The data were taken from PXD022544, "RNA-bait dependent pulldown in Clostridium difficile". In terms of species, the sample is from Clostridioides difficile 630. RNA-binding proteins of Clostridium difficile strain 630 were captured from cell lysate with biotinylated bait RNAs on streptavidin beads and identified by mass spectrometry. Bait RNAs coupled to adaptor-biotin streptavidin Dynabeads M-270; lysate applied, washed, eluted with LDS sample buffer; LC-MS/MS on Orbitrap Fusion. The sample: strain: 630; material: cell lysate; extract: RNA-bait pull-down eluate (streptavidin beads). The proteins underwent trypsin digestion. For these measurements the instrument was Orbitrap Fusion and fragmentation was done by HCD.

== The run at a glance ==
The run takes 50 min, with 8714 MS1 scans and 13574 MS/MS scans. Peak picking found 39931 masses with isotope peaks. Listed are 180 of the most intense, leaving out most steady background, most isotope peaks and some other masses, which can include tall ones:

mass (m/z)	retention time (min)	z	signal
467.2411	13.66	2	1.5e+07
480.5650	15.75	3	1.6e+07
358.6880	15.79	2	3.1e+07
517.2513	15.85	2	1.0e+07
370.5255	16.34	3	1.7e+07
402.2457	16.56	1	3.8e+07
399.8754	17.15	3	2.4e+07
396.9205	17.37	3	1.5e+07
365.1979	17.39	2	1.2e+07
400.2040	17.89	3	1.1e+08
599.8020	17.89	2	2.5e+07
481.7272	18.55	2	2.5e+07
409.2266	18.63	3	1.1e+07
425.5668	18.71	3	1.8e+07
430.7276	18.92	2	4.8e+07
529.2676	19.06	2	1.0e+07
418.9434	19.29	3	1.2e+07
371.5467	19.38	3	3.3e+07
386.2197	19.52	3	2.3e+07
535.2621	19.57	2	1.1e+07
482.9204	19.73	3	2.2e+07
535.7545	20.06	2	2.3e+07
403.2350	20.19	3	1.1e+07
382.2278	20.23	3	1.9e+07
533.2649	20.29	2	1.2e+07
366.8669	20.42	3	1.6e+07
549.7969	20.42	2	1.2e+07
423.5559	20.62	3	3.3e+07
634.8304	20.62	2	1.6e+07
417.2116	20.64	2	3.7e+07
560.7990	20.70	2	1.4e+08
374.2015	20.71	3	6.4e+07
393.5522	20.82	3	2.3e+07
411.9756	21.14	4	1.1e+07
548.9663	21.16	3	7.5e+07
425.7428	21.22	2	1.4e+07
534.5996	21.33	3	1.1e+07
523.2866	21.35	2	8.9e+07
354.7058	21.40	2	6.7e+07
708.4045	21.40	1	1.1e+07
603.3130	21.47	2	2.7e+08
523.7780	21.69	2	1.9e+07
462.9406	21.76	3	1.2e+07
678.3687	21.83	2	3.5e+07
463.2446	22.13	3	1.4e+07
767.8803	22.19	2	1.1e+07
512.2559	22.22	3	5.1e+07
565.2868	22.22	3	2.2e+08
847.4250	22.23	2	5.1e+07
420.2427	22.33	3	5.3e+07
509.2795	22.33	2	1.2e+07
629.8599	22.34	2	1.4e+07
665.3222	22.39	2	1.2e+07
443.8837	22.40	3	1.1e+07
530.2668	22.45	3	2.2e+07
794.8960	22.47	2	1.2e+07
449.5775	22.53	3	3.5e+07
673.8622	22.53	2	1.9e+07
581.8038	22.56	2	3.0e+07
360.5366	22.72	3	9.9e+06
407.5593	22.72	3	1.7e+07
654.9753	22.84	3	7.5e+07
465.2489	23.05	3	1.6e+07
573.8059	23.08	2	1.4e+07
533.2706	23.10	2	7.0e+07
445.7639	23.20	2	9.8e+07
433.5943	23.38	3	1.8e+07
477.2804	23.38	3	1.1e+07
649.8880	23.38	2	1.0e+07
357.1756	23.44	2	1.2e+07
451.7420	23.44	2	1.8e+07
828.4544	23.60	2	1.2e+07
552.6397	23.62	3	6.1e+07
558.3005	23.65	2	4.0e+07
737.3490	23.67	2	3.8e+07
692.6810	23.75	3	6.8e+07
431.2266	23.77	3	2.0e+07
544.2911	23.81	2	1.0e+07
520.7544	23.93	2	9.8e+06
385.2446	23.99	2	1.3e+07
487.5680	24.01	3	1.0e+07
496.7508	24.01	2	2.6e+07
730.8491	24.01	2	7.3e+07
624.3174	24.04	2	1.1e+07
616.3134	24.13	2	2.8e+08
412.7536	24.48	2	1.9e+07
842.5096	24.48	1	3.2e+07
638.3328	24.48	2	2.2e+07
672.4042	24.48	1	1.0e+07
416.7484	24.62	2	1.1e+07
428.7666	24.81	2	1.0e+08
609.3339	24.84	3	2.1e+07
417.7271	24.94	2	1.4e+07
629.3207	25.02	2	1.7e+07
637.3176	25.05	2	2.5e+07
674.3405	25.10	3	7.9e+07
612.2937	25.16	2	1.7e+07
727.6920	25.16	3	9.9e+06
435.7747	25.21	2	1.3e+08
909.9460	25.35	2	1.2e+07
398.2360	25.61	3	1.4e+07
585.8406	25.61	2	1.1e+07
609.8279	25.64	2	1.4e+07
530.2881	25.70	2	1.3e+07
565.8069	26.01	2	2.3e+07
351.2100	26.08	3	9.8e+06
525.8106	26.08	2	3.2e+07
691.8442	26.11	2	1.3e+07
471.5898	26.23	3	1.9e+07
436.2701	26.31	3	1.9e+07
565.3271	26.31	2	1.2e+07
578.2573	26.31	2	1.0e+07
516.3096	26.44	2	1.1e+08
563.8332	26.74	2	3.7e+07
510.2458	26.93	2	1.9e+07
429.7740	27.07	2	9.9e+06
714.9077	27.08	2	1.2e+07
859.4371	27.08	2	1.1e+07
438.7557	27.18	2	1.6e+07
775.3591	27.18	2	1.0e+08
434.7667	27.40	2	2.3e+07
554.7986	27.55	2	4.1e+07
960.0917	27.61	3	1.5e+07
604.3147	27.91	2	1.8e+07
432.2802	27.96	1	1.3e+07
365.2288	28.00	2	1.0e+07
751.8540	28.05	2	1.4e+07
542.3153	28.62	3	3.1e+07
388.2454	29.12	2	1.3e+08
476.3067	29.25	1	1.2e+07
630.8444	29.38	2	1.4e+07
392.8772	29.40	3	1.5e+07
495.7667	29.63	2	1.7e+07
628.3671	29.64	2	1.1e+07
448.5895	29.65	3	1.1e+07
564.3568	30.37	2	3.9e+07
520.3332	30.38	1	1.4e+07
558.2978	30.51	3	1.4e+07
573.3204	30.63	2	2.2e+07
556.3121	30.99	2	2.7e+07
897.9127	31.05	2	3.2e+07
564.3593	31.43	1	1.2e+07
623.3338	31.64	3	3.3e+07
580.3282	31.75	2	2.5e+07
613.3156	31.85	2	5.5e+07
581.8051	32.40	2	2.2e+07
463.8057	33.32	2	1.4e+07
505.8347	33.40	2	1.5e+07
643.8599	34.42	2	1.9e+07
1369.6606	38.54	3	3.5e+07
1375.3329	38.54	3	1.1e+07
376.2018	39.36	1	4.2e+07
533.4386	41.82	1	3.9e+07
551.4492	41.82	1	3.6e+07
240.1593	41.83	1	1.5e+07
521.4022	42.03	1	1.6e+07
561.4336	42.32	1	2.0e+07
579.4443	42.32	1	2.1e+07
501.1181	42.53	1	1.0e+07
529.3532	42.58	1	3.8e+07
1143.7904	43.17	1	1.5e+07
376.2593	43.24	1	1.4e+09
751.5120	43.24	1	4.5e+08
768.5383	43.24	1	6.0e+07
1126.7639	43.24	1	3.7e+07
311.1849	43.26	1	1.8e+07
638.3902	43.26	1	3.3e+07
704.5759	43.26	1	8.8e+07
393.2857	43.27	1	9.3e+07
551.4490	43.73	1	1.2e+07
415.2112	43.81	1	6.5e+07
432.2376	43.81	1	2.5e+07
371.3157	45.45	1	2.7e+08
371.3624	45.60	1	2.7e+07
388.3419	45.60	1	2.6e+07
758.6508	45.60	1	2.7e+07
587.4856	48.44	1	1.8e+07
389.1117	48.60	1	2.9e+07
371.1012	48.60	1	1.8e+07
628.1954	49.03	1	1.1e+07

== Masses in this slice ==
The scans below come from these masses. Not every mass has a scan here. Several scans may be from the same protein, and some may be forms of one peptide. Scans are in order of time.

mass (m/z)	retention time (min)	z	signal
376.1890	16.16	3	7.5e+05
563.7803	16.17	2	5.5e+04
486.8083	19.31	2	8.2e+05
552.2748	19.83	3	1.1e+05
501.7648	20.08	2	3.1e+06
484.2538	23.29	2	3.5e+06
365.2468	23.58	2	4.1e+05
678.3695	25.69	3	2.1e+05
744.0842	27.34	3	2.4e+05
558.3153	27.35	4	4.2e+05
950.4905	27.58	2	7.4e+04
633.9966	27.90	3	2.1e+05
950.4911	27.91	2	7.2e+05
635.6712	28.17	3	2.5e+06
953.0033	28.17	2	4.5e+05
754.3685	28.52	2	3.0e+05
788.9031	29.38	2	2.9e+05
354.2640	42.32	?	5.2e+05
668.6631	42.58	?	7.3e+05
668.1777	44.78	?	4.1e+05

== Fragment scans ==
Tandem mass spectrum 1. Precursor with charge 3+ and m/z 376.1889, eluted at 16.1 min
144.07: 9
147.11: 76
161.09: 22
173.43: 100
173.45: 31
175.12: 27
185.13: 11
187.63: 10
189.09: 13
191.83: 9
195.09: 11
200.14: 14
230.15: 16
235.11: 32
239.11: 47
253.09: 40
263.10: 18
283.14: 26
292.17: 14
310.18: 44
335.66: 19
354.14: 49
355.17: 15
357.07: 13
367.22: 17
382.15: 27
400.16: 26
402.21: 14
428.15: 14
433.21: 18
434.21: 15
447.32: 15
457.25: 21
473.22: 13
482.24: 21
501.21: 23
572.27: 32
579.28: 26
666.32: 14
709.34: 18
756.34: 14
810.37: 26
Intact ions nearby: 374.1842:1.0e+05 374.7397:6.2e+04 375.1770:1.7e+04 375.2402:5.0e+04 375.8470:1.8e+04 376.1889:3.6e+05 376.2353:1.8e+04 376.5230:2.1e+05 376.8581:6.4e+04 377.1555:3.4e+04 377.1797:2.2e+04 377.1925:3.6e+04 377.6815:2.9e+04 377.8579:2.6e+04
Plausible peptides:
1) STKTHDFYK, 99%
From: Transketolase, pyridine binding subunit (tkt2, Q180V8)
Identified fragments:
y1	147.11
a2	161.09
b2	189.09
y2-H2O	292.17
y2	310.18
b6^2+	335.66
internal THD	354.14
y5^2+	355.17
internal HDF	400.16
y3	457.25
internal KTHD	482.24
internal THDF	501.21
y4	572.27
y5	709.34
y6	810.37

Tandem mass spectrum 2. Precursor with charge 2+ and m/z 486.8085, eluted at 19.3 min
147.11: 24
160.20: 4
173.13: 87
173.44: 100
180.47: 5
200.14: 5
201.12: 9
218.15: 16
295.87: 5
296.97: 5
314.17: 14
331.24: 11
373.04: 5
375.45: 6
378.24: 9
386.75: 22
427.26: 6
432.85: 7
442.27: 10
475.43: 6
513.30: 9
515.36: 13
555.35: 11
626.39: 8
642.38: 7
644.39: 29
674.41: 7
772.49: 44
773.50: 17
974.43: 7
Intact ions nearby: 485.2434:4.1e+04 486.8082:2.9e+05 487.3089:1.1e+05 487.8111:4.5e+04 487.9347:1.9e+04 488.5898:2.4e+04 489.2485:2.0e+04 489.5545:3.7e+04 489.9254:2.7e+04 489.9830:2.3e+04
Plausible peptides:
1) TVKEAIIAK, 99%
From: Transketolase, pyridine binding subunit (tkt2, Q180V8)
Identified fragments:
y1	147.11
a2	173.13
y2-H2O	200.14
b2	201.12
y2	218.15
internal EAI	314.17
y3	331.24
b7^2+	378.24
y7^2+	386.75
internal EAII	427.26
internal KEAI	442.27
y5	515.36
y6-H2O	626.39
b6	642.38
y6	644.39
y7	772.49

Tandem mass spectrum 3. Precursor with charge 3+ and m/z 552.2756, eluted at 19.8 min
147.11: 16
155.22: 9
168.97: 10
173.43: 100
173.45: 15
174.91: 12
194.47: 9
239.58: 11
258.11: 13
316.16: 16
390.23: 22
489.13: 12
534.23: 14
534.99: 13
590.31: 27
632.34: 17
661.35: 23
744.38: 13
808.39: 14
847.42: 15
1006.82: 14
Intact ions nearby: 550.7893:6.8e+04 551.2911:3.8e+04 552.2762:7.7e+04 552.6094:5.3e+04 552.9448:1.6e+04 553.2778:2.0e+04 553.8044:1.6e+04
Plausible peptides:
1) KSTPFASQM[+15.9949]AAETAAK, 90%
From: Small ribosomal subunit protein uS11 (rpsK, Q18CI7)
Identified fragments:
y1	147.11
y4	390.23
y6	590.31
b6	632.34
y7	661.35
y8	808.39
b8	847.42

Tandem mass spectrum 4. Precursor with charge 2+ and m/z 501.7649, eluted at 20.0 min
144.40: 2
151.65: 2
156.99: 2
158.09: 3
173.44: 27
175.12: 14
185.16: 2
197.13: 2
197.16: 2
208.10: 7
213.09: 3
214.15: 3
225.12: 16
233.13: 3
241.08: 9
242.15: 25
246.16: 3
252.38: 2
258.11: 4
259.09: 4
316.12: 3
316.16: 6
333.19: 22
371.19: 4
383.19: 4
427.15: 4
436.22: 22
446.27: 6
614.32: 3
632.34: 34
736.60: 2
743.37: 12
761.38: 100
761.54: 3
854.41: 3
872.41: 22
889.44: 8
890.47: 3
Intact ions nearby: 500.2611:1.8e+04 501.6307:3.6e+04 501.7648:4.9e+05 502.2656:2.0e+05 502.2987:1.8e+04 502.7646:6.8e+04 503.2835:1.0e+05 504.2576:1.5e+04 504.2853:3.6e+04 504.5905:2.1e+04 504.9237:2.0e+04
Plausible peptides:
1) LQEEGISAR, 99%
From: Transketolase, pyridine binding subunit (tkt2, Q180V8)
Identified fragments:
y1-NH3	158.09
y1	175.12
a2	214.15
b2-NH3	225.12
internal EE-H2O	241.08
b2	242.15
y2	246.16
internal QE	258.11
internal EE	259.09
internal EEG	316.12
y3-NH3	316.16
y3	333.19
b3	371.19
y8-H2O^2+	436.22
y4	446.27
y6	632.34
y7-H2O	743.37
y7	761.38
y8-NH3	872.41
y8	889.44

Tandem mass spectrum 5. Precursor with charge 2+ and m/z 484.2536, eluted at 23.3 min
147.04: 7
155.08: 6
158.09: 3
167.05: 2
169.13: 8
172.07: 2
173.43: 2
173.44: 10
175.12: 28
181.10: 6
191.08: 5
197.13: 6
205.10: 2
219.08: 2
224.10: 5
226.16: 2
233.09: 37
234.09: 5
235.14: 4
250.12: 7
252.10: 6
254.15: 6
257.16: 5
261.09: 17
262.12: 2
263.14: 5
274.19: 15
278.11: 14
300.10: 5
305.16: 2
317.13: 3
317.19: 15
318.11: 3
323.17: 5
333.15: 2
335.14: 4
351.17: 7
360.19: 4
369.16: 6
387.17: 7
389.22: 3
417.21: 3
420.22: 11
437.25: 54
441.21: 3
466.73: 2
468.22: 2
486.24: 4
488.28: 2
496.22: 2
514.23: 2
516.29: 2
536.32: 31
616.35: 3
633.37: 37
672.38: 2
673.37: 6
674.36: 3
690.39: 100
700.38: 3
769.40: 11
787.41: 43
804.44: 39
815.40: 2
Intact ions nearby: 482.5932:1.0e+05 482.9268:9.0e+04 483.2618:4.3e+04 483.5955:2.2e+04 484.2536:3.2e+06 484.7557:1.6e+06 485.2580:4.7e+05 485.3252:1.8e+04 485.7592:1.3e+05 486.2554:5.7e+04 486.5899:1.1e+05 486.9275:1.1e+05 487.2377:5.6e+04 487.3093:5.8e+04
Plausible peptides:
1) YNGPVYVR, 99%
From: Transketolase, pyridine binding subunit (tkt2, Q180V8)
Identified fragments:
internal GP	155.08
y1-NH3	158.09
internal PV-CO	169.13
internal NG	172.07
y1	175.12
internal PV	197.13
internal VY-CO	235.14
a2	250.12
internal GPV	254.15
y2-NH3	257.16
b2-NH3	261.09
internal VY	263.14
y2	274.19
b2	278.11
b3-H2O	317.13
y5^2+	317.19
b3-NH3	318.11
b3	335.14
internal PVY	360.19
internal GPVY	417.21
y3-NH3	420.22
y3	437.25
b5-NH3	514.23
y4	536.32
y5-NH3	616.35
y5	633.37
y6-NH3	673.37
y6	690.39
y7-NH3	787.41
y7	804.44

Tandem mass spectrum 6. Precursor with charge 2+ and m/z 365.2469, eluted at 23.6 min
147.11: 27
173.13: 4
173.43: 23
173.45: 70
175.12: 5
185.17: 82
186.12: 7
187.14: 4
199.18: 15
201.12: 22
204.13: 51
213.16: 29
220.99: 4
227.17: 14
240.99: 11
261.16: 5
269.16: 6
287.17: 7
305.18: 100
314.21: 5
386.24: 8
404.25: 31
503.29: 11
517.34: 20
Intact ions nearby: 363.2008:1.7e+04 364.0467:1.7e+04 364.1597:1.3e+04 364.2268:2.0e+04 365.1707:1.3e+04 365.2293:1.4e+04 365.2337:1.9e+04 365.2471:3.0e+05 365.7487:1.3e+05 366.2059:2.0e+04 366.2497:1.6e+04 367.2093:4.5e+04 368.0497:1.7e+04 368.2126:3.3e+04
Plausible peptides:
1) VLIVTGK, 95%
From: Iron-containing alcohol dehydrogenase (CD630_02740, Q18D18)
Identified fragments:
y1	147.11
internal VT-CO	173.13
a2	185.17
y2-H2O	186.12
internal LI-CO	199.18
internal VT	201.12
y2	204.13
b2	213.16
internal LI	227.17
y3-H2O	287.17
y3	305.18
internal IVT	314.21
y4-H2O	386.24
y4	404.25
y5	517.34

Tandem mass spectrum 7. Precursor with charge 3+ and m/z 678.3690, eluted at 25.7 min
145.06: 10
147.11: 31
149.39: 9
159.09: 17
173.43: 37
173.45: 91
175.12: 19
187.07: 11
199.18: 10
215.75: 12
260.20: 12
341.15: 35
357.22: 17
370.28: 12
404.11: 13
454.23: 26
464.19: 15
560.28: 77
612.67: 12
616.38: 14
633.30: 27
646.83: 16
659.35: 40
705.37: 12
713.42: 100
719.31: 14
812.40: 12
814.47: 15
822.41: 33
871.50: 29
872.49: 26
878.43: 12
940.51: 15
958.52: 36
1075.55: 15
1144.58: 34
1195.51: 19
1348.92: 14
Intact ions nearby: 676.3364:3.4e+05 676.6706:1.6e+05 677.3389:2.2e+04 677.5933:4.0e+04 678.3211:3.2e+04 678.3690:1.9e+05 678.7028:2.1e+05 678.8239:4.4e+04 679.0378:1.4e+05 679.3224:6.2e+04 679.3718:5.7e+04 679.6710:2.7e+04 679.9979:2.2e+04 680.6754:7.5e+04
Plausible peptides:
1) KVGIKDTFGESGTPNELLK, 90%
From: Transketolase, pyridine binding subunit (tkt2, Q180V8)
Identified fragments:
y1	147.11
y2	260.20
internal PNE	341.15
y6^2+	357.22
internal PNEL	454.23
y5	616.38
y6	713.42
y7	814.47
b16-NH3^2+	822.41
y8	871.50
b8-NH3	872.49
y9-H2O	940.51
y9	958.52
y11	1144.58

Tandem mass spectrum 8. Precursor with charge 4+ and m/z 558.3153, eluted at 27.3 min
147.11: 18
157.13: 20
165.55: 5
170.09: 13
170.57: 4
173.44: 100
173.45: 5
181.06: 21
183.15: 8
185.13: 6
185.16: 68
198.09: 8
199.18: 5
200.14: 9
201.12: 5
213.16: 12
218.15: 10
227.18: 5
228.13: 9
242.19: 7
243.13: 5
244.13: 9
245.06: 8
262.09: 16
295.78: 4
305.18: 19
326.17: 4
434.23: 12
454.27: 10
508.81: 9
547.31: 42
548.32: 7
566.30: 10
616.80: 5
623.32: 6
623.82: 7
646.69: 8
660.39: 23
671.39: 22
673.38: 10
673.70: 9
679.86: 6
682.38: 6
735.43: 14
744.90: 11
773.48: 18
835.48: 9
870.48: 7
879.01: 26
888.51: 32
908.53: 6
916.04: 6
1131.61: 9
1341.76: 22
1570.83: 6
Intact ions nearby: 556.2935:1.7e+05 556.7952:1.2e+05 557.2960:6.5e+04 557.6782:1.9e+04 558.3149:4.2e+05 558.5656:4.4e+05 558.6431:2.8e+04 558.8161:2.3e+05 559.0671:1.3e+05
Plausible peptides:
1) VINM[+15.9949]SSIKPIDKDLILESAK, 99%
From: Transketolase, pyridine binding subunit (tkt2, Q180V8)
Identified fragments:
y1	147.11
a2	185.16
y2-H2O	200.14
y2-NH3	201.12
b2	213.16
y2	218.15
internal LI	227.18
internal IN	228.13
internal IK	242.19
internal LE	243.13
internal DK	244.13
internal NM[+15.9949]	262.09
y3	305.18
internal PID	326.17
y4	434.23
internal KPID	454.27
y9^2+	508.81
y5	547.31
y6	660.39
y12^2+	671.39
y18^3+	673.38
internal PIDKDL	682.38
y13^2+	735.43
y7	773.48
y15^2+	835.48
y8-H2O	870.48
y16^2+	879.01
y8	888.51
y10	1131.61
y12	1341.76
b14	1570.83

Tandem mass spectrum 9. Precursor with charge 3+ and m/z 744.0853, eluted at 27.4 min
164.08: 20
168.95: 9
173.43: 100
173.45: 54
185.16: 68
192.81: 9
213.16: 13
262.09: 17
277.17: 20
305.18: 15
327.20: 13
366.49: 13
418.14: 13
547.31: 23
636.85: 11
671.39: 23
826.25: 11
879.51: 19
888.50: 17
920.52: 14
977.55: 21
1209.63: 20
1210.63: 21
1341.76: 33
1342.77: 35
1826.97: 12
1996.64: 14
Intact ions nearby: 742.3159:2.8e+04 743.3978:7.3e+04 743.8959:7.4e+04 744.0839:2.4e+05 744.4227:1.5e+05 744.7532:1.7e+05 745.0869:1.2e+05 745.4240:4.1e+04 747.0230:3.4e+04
Same neutral mass as scan 8, at another charge and at about the same time. The peaks in common include that scan's b2, y3, y5, y8, y12 and y12^2+.
Plausible peptides:
1) VINM[+15.9949]SSIKPIDKDLILESAK, 90%
From: Transketolase, pyridine binding subunit (tkt2, Q180V8)
Identified fragments:
a2	185.16
b2	213.16
y3	305.18
b3	327.20
y5	547.31
y12^2+	671.39
y8	888.50
y12	1341.76
y12 isotope	1342.77

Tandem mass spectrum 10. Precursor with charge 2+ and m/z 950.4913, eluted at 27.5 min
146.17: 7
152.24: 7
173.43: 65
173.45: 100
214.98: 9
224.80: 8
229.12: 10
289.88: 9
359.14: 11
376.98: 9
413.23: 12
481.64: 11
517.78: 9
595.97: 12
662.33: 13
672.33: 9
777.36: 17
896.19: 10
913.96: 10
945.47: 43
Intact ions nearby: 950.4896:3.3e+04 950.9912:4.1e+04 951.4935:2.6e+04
Plausible peptides:
1) AIPNM[+15.9949]TVLVPADGVETEK, 60%
From: Transketolase, pyridine binding subunit (tkt2, Q180V8), if the peptide is right
Identified fragments:
y6	662.33
y7	777.36
y9	945.47

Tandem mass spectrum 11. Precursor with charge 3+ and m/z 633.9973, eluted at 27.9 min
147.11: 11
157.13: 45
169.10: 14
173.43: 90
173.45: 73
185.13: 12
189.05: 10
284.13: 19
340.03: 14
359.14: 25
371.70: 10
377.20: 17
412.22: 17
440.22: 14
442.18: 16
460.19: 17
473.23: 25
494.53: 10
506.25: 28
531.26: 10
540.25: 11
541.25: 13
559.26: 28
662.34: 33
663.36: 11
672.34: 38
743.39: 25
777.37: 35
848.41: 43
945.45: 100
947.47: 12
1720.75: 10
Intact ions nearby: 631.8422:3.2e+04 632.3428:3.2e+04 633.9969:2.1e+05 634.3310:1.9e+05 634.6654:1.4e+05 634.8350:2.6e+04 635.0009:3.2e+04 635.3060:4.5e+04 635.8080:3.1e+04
Plausible peptides:
1) AIPNM[+15.9949]TVLVPADGVETEK, 99%
From: Transketolase, pyridine binding subunit (tkt2, Q180V8)
Identified fragments:
y1	147.11
a2	157.13
internal PA	169.10
b2	185.13
internal PAD	284.13
internal PNM[+15.9949]	359.14
y3	377.20
internal PADGV	440.22
internal PNM[+15.9949]T	460.19
y9^2+	473.23
y4	506.25
internal PNM[+15.9949]TV	559.26
y6	662.34
internal PNM[+15.9949]TVL	672.34
b7	743.39
y7	777.37
y8	848.41
y9	945.45

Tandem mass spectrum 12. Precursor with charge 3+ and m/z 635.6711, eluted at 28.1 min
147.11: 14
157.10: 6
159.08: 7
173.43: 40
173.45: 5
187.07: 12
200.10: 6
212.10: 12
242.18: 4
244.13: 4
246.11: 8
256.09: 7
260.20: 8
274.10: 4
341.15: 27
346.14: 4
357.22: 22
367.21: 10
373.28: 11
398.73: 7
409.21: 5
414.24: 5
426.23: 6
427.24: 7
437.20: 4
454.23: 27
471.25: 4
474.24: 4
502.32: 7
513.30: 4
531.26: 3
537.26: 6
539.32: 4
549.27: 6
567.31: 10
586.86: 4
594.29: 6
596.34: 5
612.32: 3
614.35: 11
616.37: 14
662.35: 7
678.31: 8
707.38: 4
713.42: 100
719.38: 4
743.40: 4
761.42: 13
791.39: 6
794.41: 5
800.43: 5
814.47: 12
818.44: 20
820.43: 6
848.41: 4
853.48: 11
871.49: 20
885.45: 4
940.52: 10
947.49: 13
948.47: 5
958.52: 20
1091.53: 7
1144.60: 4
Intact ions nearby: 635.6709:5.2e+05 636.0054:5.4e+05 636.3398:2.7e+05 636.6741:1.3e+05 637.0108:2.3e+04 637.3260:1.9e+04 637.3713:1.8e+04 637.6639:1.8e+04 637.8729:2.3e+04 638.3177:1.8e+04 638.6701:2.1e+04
Compared with scan 7, the neutral mass is about 128.09 Da lighter. Shared peaks include scan 7's y2, y5, y6, y6^2+, y7, y8, y9 and y11.
Plausible peptides:
1) VGIKDTFGESGTPNELLK, 99%
From: Transketolase, pyridine binding subunit (tkt2, Q180V8)
Identified fragments:
y1	147.11
b2	157.10
internal GT	159.08
internal GE	187.07
internal PN	212.10
a3	242.18
internal KD	244.13
internal SGT	246.11
internal GES-H2O	256.09
y2	260.20
internal GES	274.10
internal PNE	341.15
y6^2+	357.22
y3	373.28
y7-H2O^2+	398.73
internal GIKD	414.24
y8-H2O^2+	427.24
internal PNEL	454.23
y9-NH3^2+	471.25
b9^2+	474.24
y4	502.32
b5	513.30
b11-H2O^2+	537.26
internal PNELL	567.31
b6-H2O	596.34
b6	614.35
y5	616.37
y6	713.42
b7-H2O	743.40
b7	761.42
b8-H2O	800.43
y7	814.47
b8	818.44
y8-H2O	853.48
y8	871.49
y9-H2O	940.52
b9	947.49
y9	958.52
b11	1091.53
y11	1144.60

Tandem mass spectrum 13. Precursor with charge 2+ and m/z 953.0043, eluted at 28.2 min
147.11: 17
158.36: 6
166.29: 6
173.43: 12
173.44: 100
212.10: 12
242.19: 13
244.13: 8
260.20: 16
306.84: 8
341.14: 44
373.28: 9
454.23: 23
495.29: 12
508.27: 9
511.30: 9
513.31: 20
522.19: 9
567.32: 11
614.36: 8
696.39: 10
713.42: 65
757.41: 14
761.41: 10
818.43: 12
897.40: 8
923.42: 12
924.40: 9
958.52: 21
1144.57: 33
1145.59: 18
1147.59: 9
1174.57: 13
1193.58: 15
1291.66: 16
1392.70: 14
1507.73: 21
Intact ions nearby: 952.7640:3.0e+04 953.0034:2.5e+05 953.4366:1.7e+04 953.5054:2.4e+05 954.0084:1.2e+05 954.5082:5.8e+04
Same neutral mass as scan 12, in a different charge state and at about the same time. The peaks in common include that scan's b7, b8, y1, y2, y3, y6, y9 and y11.
Plausible peptides:
1) VGIKDTFGESGTPNELLK, 99%
From: Transketolase, pyridine binding subunit (tkt2, Q180V8)
Identified fragments:
y1	147.11
internal PN	212.10
a3	242.19
internal KD	244.13
y2	260.20
internal PNE	341.14
y3	373.28
internal PNEL	454.23
b5-H2O	495.29
b5	513.31
b6	614.36
y6-NH3	696.39
y6	713.42
b7	761.41
b8	818.43
y9	958.52
y11	1144.57
b12-H2O	1174.57
y12	1291.66
y13	1392.70
y14	1507.73

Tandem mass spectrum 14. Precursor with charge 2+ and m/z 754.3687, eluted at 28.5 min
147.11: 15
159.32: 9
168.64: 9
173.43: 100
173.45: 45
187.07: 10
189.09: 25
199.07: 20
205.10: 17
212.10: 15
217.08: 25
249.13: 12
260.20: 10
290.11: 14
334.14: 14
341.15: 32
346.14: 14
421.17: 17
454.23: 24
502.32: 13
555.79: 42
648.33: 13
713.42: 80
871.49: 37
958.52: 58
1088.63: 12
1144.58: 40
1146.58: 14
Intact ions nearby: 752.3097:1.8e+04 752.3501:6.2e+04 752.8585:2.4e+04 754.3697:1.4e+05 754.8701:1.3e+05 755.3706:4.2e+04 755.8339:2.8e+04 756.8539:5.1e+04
Relative to scan 12, the neutral mass is about 397.27 Da lighter. Shared peaks include that scan's y1, y2, y4, y6, y8, y9 and y11. Moved by the same mass: that scan's b6 to 217.08 (b2 here), b8 to 421.17 (b4 here).
Plausible peptides:
1) DTFGESGTPNELLK, 99%
From: Transketolase, pyridine binding subunit (tkt2, Q180V8)
Identified fragments:
y1	147.11
internal GE	187.07
a2	189.09
b2-H2O	199.07
internal FG	205.10
internal PN	212.10
b2	217.08
internal TF	249.13
y2	260.20
internal FGE	334.14
internal PNE	341.15
b3-H2O	346.14
b4	421.17
internal PNEL	454.23
y4	502.32
y6	713.42
y8	871.49
y9	958.52
y11	1144.58

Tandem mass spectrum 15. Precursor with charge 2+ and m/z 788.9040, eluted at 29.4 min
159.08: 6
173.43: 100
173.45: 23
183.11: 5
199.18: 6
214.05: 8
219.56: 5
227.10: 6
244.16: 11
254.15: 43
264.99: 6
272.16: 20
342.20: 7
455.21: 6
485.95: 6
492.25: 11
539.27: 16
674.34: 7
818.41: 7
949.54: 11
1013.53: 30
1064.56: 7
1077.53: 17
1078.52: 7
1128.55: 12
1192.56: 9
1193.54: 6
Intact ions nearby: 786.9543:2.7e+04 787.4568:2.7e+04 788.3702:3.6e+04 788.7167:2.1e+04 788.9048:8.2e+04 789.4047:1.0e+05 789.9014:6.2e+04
Plausible peptides:
1) ASIIDPELM[+15.9949]VTM[+15.9949]PK, 90%
From: Iron-containing alcohol dehydrogenase (CD630_02740, Q18D18)
Identified fragments:
b2	159.08
y2	244.16
b3-H2O	254.15
b3	272.16
internal IID	342.20
internal IDPE	455.21
y4	492.25
y9^2+	539.27
y9-CH4SO	1013.53
y9	1077.53
y10	1192.56

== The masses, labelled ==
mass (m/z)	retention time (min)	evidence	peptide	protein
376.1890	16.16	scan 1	STKTHDFYK	tkt2
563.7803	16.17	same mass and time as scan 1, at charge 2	STKTHDFYK	tkt2
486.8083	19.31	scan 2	TVKEAIIAK	tkt2
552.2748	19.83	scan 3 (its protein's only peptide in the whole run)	KSTPFASQM[+15.9949]AAETAAK	rpsK (rests on one peptide)
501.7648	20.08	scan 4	LQEEGISAR	tkt2
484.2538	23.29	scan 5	YNGPVYVR	tkt2
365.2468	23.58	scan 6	VLIVTGK	Iron-containing alcohol dehydrogenase (Q18D18)
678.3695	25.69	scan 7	KVGIKDTFGESGTPNELLK	tkt2
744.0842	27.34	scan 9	VINM[+15.9949]SSIKPIDKDLILESAK	tkt2
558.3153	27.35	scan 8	VINM[+15.9949]SSIKPIDKDLILESAK	tkt2
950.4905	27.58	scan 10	AIPNM[+15.9949]TVLVPADGVETEK (uncertain)	tkt2, if the peptide is right
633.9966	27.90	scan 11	AIPNM[+15.9949]TVLVPADGVETEK	tkt2
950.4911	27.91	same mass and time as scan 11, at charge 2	AIPNM[+15.9949]TVLVPADGVETEK	tkt2
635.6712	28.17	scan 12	VGIKDTFGESGTPNELLK	tkt2
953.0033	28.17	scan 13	VGIKDTFGESGTPNELLK	tkt2
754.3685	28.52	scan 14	DTFGESGTPNELLK	tkt2
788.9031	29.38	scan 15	ASIIDPELM[+15.9949]VTM[+15.9949]PK	Iron-containing alcohol dehydrogenase (Q18D18)
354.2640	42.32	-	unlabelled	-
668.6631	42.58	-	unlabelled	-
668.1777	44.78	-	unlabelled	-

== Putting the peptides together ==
- Scans 1, 2, 4, 5, 7, 8, 9, 11, 12, 13 and 14: 9 peptides of Transketolase, pyridine binding subunit (tkt2, Q180V8). These scans cover residues 34-42, 129-146, 154-161, 210-238, 273-291 and 303-311 of its 313 residues. Scan 10 may belong here too.
- Scans 6 and 15: 2 peptides of Iron-containing alcohol dehydrogenase (CD630_02740, Q18D18). These scans cover residues 32-38 and 171-184 of its 376 residues.